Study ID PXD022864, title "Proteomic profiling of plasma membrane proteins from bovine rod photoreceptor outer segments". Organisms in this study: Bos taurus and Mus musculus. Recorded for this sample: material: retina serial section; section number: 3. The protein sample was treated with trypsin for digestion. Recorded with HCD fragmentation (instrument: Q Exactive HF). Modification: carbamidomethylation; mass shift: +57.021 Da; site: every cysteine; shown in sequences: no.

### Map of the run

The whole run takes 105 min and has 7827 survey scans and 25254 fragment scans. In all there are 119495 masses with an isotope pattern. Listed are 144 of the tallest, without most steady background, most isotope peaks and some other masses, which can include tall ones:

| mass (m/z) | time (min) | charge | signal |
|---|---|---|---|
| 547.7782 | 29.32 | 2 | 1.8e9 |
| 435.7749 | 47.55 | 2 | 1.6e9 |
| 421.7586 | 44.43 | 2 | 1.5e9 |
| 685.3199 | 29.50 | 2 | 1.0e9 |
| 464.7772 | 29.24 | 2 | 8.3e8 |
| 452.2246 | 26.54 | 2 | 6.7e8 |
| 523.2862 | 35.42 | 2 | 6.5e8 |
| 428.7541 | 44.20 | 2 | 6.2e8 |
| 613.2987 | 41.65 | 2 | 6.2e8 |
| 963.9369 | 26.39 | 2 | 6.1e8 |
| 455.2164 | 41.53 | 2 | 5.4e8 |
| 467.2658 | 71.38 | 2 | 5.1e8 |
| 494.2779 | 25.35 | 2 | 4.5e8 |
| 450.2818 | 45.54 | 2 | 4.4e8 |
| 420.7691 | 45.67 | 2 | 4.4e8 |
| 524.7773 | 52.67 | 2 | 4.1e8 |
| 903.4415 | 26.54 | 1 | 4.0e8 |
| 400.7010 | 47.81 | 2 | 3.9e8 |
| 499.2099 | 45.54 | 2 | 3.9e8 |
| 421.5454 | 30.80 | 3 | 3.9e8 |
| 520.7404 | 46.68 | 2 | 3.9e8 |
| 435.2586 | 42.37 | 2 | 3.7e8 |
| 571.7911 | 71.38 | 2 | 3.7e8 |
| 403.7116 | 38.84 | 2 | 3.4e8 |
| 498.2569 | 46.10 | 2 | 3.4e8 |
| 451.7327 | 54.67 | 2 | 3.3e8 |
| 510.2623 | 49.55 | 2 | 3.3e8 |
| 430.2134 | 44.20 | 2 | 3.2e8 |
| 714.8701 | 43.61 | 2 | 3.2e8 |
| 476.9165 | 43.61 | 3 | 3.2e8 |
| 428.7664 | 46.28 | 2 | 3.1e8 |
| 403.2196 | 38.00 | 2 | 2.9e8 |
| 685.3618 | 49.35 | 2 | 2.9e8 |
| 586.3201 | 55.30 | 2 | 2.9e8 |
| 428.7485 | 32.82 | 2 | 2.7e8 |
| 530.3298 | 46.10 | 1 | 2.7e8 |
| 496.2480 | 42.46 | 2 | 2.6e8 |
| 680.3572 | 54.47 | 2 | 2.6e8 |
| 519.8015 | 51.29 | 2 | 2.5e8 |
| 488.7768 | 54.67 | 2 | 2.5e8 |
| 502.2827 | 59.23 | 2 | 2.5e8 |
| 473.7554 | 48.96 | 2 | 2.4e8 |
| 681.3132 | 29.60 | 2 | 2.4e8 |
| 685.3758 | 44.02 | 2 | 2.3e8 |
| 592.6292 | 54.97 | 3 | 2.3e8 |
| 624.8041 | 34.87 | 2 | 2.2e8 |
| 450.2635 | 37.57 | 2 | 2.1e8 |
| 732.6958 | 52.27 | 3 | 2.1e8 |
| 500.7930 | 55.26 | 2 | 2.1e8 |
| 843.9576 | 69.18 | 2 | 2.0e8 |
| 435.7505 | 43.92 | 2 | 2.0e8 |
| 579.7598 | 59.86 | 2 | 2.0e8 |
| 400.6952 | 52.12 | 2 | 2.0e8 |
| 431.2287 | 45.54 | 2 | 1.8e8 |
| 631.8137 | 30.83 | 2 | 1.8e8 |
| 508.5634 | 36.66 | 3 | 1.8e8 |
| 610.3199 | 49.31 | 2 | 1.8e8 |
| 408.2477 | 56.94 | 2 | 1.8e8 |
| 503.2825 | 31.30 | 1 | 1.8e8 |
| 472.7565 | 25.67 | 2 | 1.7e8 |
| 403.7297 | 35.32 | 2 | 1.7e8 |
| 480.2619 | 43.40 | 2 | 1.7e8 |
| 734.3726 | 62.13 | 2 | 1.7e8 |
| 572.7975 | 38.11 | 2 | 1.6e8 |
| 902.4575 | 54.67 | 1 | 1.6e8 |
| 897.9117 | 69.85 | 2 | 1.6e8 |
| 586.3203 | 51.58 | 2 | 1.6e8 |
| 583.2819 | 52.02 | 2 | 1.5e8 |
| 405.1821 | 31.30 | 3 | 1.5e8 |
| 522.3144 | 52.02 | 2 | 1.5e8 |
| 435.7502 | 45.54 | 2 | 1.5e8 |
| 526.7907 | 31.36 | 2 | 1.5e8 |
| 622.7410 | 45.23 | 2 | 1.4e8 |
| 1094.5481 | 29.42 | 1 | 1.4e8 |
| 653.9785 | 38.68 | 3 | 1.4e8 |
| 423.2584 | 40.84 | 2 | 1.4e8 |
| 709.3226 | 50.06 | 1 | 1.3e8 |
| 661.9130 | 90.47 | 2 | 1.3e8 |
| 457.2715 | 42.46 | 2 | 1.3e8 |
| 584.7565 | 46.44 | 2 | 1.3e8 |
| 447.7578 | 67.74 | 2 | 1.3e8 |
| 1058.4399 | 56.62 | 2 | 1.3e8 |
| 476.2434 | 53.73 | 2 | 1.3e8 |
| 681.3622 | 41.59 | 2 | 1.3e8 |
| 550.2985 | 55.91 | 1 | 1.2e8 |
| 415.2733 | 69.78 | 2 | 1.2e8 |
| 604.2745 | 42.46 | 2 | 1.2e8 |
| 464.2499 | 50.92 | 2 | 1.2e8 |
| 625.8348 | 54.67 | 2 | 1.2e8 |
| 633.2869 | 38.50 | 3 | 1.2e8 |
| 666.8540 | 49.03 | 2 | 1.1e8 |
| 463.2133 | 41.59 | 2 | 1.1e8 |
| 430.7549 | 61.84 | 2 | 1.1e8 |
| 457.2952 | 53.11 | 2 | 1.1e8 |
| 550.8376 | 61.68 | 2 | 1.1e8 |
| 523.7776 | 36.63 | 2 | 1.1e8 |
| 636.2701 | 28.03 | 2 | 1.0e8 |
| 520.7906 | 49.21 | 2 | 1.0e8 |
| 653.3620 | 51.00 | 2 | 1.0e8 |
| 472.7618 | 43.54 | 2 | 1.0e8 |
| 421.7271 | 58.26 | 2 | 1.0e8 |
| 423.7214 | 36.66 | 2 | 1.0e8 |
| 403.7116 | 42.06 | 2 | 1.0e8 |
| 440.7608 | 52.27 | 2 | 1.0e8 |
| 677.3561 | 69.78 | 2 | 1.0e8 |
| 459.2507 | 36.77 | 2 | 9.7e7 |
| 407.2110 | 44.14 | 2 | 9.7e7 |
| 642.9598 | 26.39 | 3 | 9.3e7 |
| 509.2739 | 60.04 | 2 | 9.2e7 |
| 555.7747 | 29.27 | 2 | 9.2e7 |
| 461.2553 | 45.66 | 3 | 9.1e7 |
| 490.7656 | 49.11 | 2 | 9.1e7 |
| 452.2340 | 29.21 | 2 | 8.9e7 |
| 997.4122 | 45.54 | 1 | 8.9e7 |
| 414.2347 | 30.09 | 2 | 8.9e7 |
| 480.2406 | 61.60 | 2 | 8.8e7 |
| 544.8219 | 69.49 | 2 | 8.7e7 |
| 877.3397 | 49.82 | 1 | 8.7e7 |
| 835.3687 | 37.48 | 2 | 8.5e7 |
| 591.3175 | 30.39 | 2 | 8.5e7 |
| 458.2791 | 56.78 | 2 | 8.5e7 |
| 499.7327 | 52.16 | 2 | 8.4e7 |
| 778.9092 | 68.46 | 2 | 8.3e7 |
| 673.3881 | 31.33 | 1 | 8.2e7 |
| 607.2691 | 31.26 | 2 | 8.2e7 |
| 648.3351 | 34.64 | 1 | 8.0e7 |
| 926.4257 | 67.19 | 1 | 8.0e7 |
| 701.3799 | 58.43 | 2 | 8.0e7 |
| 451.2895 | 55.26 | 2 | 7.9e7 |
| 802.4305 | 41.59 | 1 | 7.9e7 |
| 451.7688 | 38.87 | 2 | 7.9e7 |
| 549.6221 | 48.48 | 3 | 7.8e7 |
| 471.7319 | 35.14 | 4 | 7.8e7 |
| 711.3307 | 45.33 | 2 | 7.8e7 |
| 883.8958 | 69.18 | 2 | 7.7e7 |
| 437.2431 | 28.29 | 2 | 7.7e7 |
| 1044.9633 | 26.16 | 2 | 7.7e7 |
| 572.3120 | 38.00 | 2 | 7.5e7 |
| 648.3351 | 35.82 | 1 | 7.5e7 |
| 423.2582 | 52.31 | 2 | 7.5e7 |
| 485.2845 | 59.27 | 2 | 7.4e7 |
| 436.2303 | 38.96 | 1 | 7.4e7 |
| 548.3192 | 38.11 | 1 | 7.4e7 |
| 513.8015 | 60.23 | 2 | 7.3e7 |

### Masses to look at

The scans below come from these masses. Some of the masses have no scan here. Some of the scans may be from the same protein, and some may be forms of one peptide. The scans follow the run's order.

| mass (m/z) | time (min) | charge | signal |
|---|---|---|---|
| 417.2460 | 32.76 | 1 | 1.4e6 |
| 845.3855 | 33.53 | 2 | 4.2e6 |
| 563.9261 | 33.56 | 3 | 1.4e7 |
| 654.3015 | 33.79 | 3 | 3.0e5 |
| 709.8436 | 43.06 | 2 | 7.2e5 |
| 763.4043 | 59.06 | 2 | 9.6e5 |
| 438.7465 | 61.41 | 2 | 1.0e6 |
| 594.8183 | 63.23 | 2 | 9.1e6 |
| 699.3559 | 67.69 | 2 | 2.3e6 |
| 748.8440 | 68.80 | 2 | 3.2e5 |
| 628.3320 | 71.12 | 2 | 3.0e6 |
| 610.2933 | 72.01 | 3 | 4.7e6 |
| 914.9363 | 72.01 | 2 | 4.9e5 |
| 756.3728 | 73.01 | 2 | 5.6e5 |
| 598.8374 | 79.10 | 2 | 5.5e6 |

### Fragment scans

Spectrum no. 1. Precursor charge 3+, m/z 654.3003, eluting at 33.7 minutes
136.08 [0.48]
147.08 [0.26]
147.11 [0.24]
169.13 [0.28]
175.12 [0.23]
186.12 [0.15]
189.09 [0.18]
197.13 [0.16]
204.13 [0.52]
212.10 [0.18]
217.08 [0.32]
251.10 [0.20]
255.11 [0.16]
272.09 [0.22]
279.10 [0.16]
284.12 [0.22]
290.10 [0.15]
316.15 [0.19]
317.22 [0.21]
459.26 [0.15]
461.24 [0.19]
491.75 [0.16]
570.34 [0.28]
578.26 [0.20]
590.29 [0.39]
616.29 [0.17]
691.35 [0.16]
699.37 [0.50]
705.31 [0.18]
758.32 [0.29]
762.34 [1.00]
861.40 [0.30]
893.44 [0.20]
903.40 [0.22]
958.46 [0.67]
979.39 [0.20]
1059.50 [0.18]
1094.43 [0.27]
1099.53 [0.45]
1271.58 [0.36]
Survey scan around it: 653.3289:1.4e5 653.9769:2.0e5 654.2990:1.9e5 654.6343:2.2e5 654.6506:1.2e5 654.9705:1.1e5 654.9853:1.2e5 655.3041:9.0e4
ID: DRLGKEPADCEEDELGK, probability 99%
Peak labels: 204.13 (y2), 699.37 (b6), 758.32 (b13²⁺), 570.34 (b5), 1094.43 (y9), 147.11 (y1), 284.12 (int(PAD)), 317.22 (y3), 979.39 (y8), 491.75 (b9²⁺), 255.11 (b2-NH3), 186.12 (y2-H2O)
Probable second peptide in the scan: LPNQTHPDTPVGDESQAR (3+, m/z 654.65): 175.12 (y1), 461.24 (y4), 590.29 (y5), 691.35 (b6), 705.31 (y6), 762.34 (y7), 861.40 (y8), 958.46 (y9), 1059.50 (y10), 1271.58 (y12)

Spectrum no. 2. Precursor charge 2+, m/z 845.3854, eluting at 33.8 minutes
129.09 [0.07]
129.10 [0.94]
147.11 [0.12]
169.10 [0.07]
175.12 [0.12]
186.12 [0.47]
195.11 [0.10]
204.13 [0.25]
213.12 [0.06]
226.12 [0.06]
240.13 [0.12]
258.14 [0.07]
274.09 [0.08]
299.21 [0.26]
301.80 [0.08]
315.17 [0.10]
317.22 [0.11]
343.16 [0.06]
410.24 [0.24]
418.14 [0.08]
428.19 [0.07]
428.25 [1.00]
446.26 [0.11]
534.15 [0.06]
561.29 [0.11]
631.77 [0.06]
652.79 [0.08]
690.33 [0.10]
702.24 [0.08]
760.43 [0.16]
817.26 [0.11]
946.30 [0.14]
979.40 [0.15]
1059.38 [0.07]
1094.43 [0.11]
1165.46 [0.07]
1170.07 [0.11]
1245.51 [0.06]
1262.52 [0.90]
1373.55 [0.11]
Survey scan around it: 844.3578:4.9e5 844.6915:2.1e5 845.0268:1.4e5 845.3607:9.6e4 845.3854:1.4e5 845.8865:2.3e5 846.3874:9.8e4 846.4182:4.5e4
Relative to scan 1, the neutral mass is about 271.12 Da lighter. Recurring here: scan 1's y1, y2, y3, y8 and y9. Moved by the same mass: that scan's b5 to 299.21 (b3 here), b6 to 428.25 (b4 here).
ID: LGKEPADCEEDELGK, probability 99%
Peak labels: 428.25 (b4), 129.10 (y1-H2O), 1262.52 (y11), 186.12 (y2-H2O), 299.21 (b3), 204.13 (y2), 410.24 (b4-H2O), 979.40 (y8), 240.13 (int(KE-H2O)), 147.11 (y1), 1094.43 (y9), 561.29 (y5), 317.22 (y3), 446.26 (y4), 1373.55 (b12), 315.17 (int(GKE)), 690.33 (y6), 702.24 (int(PADCEE)), 258.14 (int(KE)), 169.10 (int(PA)), 1165.46 (y10), 631.77 (y11²⁺), 534.15 (int(DCEE))

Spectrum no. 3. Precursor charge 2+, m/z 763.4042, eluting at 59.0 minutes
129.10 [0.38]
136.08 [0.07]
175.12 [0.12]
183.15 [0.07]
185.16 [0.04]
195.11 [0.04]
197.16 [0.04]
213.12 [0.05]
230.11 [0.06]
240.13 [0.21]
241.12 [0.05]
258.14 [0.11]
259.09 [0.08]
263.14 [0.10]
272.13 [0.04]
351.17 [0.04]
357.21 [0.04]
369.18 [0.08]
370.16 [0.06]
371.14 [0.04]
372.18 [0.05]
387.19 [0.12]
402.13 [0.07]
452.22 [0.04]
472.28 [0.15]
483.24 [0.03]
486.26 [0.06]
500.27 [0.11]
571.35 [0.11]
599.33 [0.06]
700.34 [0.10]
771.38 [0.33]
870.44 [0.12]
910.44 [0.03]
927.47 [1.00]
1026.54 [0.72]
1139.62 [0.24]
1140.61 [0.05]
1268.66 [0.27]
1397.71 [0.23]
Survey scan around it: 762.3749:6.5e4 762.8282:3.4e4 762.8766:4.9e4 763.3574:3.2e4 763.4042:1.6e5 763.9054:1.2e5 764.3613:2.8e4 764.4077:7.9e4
ID: KEEIVGVATFYNR, probability 99%
Peak labels: 927.47 (y8), 1026.54 (y9), 771.38 (y6), 1268.66 (y11), 1139.62 (y10), 1397.71 (y12), 240.13 (b2-H2O), 472.28 (a4), 387.19 (b3), 175.12 (y1), 870.44 (y7), 258.14 (b2), 500.27 (b4), 700.34 (y5), 259.09 (int(EE)), 369.18 (b3-H2O), 136.08 (immonium Y), 599.33 (b5), 370.16 (b3-NH3), 241.12 (b2-NH3), 372.18 (int(EEI)), 452.22 (y3), 272.13 (y2-NH3), 483.24 (b4-NH3), 910.44 (y8-NH3)

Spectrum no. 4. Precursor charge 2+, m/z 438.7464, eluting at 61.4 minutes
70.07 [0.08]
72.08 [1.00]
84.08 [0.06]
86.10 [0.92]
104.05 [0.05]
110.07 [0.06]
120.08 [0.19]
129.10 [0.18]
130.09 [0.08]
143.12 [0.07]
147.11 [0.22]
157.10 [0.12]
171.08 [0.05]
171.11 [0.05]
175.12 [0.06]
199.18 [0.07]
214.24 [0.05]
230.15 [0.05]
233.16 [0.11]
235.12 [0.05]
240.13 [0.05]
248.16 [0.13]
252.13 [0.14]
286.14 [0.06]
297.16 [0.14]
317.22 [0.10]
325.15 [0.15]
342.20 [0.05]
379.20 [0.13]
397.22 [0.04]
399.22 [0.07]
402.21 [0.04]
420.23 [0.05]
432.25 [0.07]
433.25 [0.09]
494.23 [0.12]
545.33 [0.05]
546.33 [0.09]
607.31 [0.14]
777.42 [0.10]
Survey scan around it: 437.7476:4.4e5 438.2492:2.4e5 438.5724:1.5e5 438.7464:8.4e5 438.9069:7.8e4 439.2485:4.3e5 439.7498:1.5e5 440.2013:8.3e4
ID: VGLLDMTK, probability 99%
Peak labels: 72.08 (immonium V), 86.10 (immonium L/I), 147.11 (y1), 129.10 (a2), 607.31 (y5), 248.16 (y2), 379.20 (y3), 157.10 (b2), 494.23 (y4), 777.42 (y7), 130.09 (y1-NH3), 143.12 (int(GL-CO)), 399.22 (int(GLLD)), 84.08 (immonium K-NH3), 171.11 (int(GL)), 230.15 (y2-H2O), 104.05 (immonium M), 342.20 (int(LLD))

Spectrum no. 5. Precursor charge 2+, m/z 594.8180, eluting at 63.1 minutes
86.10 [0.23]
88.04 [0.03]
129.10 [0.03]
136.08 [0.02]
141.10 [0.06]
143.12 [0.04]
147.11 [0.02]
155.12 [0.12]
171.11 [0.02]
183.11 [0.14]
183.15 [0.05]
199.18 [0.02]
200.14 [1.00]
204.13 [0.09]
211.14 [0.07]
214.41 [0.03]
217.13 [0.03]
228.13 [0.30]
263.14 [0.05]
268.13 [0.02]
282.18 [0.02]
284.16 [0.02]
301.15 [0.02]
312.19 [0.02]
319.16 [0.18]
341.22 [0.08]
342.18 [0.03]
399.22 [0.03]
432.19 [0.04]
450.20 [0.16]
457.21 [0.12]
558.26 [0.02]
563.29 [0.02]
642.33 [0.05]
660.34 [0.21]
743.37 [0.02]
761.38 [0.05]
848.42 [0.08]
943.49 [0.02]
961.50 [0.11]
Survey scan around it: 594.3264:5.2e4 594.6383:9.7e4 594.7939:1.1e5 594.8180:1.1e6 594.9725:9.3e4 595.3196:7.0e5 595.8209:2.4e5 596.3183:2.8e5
ID: NILSTPIMN[Deamidated]GK, probability 99%
Peak labels: 200.14 (a2), 228.13 (b2), 86.10 (immonium L/I), 660.34 (y6), 319.16 (y3), 450.20 (y4), 457.21 (int(PIMN[Deamidated])), 961.50 (y9), 204.13 (y2), 848.42 (y8), 341.22 (b3), 211.14 (int(PI)), 183.15 (int(PI-CO)), 761.38 (y7), 432.19 (y4-H2O), 129.10 (y1-H2O), 342.18 (int(PIM)), 399.22 (int(LSTP)), 147.11 (y1), 743.37 (y7-H2O), 301.15 (y3-H2O), 943.49 (y9-H2O), 563.29 (y5), 312.19 (int(TPI))

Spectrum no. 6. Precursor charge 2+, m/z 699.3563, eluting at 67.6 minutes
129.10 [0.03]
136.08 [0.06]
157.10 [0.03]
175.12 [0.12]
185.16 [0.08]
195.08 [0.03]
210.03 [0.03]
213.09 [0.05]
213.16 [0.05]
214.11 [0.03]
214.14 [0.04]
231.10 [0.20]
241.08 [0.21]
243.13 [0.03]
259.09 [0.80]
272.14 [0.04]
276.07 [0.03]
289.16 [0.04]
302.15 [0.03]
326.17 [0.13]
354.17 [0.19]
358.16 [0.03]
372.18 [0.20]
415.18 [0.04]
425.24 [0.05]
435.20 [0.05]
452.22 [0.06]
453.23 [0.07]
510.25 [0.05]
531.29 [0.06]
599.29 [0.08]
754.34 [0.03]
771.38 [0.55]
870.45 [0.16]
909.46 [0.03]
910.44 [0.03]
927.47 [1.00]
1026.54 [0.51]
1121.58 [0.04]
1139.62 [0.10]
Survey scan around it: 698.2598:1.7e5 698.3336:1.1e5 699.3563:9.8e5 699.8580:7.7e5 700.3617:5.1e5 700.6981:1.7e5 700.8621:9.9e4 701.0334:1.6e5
Relative to scan 3, the neutral mass is about 128.10 Da lighter. Recurring here: that scan's y1, y3, y6, y7, y8, y9 and y10. Shifted by that mass: scan 3's b3 to 259.09 (b2 here), b4 to 372.18 (b3 here).
ID: EEIVGVATFYNR, probability 99%
Peak labels: 927.47 (y8), 259.09 (b2), 771.38 (y6), 1026.54 (y9), 241.08 (b2-H2O), 231.10 (a2), 372.18 (b3), 354.17 (b3-H2O), 870.45 (y7), 175.12 (y1), 1139.62 (y10), 599.29 (y4), 185.16 (int(IV-CO)), 453.23 (b4-H2O), 452.22 (y3), 136.08 (immonium Y), 435.20 (y3-NH3), 213.16 (int(IV)), 510.25 (b5-H2O), 272.14 (y2-NH3), 289.16 (y2), 129.10 (int(VG-CO)), 157.10 (int(VG)), 910.44 (y8-NH3), 909.46 (y8-H2O), 243.13 (int(EI)), 754.34 (y6-NH3)

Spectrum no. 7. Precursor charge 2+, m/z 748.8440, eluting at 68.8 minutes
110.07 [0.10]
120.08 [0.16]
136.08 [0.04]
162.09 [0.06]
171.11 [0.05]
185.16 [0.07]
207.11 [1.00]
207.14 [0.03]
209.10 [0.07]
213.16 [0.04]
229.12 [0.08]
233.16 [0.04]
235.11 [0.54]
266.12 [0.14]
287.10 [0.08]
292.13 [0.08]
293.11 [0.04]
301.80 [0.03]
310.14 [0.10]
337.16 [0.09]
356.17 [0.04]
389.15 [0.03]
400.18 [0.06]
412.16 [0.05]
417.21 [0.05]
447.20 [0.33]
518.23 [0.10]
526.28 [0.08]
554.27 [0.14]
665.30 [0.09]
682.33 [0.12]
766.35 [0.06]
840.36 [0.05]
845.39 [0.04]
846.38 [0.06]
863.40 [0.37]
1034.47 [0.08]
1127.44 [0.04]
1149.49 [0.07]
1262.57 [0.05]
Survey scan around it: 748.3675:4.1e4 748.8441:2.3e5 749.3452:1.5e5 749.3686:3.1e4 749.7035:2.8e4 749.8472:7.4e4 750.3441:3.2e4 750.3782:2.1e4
ID: SFLDGNPTFAHQY, probability 99%
Peak labels: 207.11 (a2), 235.11 (b2), 863.40 (y7), 447.20 (y3), 120.08 (immonium F), 266.12 (int(HQ)), 554.27 (int(PTFAH)), 682.33 (int(PTFAHQ)), 518.23 (y4), 110.07 (immonium H), 310.14 (y2), 665.30 (y5), 287.10 (int(DGN)), 292.13 (y2-H2O), 1034.47 (y9), 229.12 (int(LD)), 1149.49 (y10), 209.10 (int(AH)), 400.18 (int(LDGN)), 766.35 (y6), 846.38 (y7-NH3), 417.21 (int(PTFA)), 1262.57 (y11), 293.11 (y2-NH3), 845.39 (y7-H2O), 356.17 (int(FAH)), 136.08 (immonium Y)

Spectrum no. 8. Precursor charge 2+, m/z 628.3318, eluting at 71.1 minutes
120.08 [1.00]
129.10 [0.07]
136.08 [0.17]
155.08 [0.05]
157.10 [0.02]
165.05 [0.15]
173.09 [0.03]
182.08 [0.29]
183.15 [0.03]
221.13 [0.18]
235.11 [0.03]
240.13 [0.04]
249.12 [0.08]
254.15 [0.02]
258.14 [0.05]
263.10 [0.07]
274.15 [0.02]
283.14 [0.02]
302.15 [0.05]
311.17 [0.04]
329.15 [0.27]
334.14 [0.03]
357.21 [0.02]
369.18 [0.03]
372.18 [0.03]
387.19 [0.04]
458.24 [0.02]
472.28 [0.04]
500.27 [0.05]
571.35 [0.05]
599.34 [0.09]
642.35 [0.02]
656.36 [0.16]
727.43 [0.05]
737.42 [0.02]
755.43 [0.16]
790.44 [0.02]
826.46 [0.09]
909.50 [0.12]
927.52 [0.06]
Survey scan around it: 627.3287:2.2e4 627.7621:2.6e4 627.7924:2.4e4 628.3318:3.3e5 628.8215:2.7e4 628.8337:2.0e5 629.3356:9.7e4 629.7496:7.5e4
Against scan 3, the neutral mass is about 270.14 Da lighter. The peaks in common include that scan's b2, b3, b4 and b5. Shifted by that mass: scan 3's y3 to 182.08 (y1 here).
ID: KEEIVGVATFY, probability 99%
Peak labels: 120.08 (immonium F), 182.08 (y1), 329.15 (y2), 221.13 (int(TF-CO)), 136.08 (immonium Y), 755.43 (b7), 656.36 (b6), 909.50 (b9-H2O), 599.34 (b5), 826.46 (b8), 249.12 (int(TF)), 129.10 (int(VG-CO)), 927.52 (b9), 500.27 (b4), 727.43 (a7), 155.08 (int(AT-H2O)), 258.14 (b2), 571.35 (a5), 240.13 (b2-H2O), 387.19 (b3), 472.28 (a4), 372.18 (int(EEI)), 173.09 (int(AT)), 369.18 (b3-H2O), 157.10 (int(VG)), 737.42 (b7-H2O)

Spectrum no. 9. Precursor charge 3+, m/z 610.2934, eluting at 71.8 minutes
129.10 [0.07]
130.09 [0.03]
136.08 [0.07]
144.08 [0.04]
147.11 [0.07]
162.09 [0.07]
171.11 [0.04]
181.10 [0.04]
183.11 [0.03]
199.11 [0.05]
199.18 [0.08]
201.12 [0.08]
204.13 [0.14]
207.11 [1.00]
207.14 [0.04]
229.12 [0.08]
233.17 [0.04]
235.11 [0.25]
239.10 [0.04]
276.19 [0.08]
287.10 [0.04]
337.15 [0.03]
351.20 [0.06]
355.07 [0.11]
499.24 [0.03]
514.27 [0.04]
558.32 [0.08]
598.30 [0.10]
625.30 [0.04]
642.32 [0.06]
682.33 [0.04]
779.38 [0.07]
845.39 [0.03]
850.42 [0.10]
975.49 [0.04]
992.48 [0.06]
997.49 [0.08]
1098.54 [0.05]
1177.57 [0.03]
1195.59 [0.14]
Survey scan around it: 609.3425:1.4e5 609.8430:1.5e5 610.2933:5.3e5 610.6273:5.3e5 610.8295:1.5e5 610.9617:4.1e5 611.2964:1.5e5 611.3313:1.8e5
Against scan 7, the neutral mass is about 332.18 Da heavier. The peaks in common include that scan's b2. Moved by the same mass: scan 7's y2 to 642.32 (y5 here), y3 to 779.38 (y6 here), y4 to 850.42 (y7 here), y5 to 997.49 (y8 here), y6 to 1098.54 (y9 here).
ID: SFLDGNPTFAHQYFGK, probability 99%
Peak labels: 207.11 (a2), 235.11 (b2), 1195.59 (y10), 204.13 (y2), 850.42 (y7), 598.30 (y10²⁺), 229.12 (int(LD)), 201.12 (int(LD-CO)), 997.49 (y8), 136.08 (immonium Y), 779.38 (y6), 147.11 (y1), 129.10 (y1-H2O), 351.20 (y3), 642.32 (y5), 1098.54 (y9), 199.11 (int(PT)), 514.27 (y4), 682.33 (int(PTFAHQ)), 171.11 (int(PT-CO)), 181.10 (int(PT-H2O)), 625.30 (y5-NH3), 130.09 (y1-NH3), 1177.57 (y10-H2O), 499.24 (y8²⁺)

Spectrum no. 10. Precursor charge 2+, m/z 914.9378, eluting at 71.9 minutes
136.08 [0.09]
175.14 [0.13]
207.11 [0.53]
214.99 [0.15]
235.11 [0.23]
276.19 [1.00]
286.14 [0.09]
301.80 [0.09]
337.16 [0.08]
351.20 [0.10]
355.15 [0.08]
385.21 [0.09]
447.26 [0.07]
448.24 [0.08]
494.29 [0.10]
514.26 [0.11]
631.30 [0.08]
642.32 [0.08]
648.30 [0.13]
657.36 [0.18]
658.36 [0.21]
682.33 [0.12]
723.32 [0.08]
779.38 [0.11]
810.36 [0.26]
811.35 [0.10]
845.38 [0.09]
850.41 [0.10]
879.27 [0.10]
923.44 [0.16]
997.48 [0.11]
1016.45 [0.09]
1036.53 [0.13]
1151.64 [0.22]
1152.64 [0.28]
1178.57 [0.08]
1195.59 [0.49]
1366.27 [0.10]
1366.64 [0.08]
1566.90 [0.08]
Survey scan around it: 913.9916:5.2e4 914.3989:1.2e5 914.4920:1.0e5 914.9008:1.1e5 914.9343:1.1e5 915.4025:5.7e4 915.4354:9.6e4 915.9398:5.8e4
Same neutral mass as scan 9, at another charge and at about the same time. Shared peaks include scan 9's b2, y3, y4, y5, y6, y7, y8 and y10.
ID: SFLDGNPTFAHQYFGK, probability 99%
Peak labels: 207.11 (a2), 1195.59 (y10), 235.11 (b2), 682.33 (int(PTFAHQ)), 997.48 (y8), 779.38 (y6), 514.26 (y4), 850.41 (y7), 351.20 (y3), 286.14 (int(LDG)), 136.08 (immonium Y), 1366.64 (y12), 1178.57 (y10-NH3), 642.32 (y5), 337.16 (int(AHQ))

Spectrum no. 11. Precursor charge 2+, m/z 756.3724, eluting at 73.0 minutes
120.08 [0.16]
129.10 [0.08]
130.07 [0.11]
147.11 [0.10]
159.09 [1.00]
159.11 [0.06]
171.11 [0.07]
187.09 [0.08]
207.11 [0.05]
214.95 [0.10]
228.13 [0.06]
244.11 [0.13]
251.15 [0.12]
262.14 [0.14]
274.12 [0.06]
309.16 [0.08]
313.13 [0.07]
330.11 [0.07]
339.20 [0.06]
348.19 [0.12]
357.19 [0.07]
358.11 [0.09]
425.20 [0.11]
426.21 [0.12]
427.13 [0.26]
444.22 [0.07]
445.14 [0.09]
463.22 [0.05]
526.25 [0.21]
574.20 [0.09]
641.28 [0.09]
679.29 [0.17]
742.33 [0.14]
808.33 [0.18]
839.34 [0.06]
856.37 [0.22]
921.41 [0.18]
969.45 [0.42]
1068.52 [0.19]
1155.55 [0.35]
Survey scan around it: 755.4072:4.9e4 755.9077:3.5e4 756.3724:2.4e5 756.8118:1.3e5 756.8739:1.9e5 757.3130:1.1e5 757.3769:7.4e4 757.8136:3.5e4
ID: LGWSVLNTDTYDK, probability 99%
Peak labels: 159.09 (immonium W), 969.45 (y8), 1155.55 (y10), 856.37 (y7), 526.25 (y4), 1068.52 (y9), 742.33 (y6), 262.14 (y2), 244.11 (int(GW)), 426.21 (b4-H2O), 425.20 (y3), 147.11 (y1), 641.28 (y5), 129.10 (y1-H2O), 444.22 (b4), 357.19 (b3), 171.11 (b2), 839.34 (y7-NH3), 274.12 (int(WS)), 228.13 (int(LN))

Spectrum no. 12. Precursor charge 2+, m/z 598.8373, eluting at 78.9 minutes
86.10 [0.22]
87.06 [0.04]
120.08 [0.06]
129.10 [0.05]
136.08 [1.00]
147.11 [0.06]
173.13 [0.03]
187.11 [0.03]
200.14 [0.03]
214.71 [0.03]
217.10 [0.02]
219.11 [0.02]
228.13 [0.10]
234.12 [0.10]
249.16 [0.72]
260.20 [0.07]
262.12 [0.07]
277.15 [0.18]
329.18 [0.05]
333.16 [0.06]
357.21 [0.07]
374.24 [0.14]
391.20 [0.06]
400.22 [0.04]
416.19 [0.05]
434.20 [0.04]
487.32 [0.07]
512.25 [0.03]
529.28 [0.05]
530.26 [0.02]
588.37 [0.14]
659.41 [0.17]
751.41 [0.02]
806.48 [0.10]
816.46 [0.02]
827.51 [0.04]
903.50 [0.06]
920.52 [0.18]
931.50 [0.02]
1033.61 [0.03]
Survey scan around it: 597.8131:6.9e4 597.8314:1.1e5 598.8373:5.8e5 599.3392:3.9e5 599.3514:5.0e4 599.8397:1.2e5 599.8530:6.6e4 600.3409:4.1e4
ID: YLNFATLNLK, probability 99%
Peak labels: 136.08 (immonium Y), 249.16 (a2), 86.10 (immonium L/I), 277.15 (b2), 920.52 (y8), 659.41 (y6), 374.24 (y3), 588.37 (y5), 806.48 (y7), 228.13 (int(LN)), 234.12 (int(NF-CO)), 487.32 (y4), 357.21 (y3-NH3), 262.12 (int(NF)), 260.20 (y2), 120.08 (immonium F), 147.11 (y1), 391.20 (b3), 333.16 (int(NFA)), 903.50 (y8-NH3), 329.18 (int(TLN)), 129.10 (y1-H2O), 434.20 (int(NFAT)), 87.06 (immonium N), 400.22 (int(ATLN)), 200.14 (int(LN-CO)), 1033.61 (y9), 219.11 (int(FA))

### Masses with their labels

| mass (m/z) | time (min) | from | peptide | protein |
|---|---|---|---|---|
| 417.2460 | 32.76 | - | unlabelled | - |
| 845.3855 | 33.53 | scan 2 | LGKEPADCEEDELGK | Pde6b |
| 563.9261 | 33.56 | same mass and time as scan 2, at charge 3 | LGKEPADCEEDELGK | Pde6b |
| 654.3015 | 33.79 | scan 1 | DRLGKEPADCEEDELGK | Pde6b |
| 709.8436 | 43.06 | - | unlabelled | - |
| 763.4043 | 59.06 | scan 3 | KEEIVGVATFYNR | Pde6b (or a close relative) |
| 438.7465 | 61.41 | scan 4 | VGLLDMTK | Pde6b (or a close relative) |
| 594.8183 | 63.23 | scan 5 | NILSTPIMN[Deamidated]GK | Pde6b |
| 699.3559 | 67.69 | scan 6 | EEIVGVATFYNR | Pde6b (or a close relative) |
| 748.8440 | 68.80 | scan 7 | SFLDGNPTFAHQY | Pde6b |
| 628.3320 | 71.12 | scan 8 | KEEIVGVATFY | Pde6b (or a close relative) |
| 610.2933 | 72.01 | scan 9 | SFLDGNPTFAHQYFGK | Pde6b |
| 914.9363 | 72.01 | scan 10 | SFLDGNPTFAHQYFGK | Pde6b |
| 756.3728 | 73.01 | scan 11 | LGWSVLNTDTYDK | Pde6b |
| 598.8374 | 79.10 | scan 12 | YLNFATLNLK | Pde6b |

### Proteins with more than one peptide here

- Scans 1, 2, 3, 4, 5, 6, 7, 8, 9, 10, 11 and 12: 11 peptides of Rod cGMP-specific 3',5'-cyclic phosphodiesterase subunit beta (Pde6b, P23440). These scans cover residues 10-25, 174-184, 212-221, 275-282, 392-404, 425-437 and 471-487 of its 856 residues. 4 of the peptides could also come from a close relative.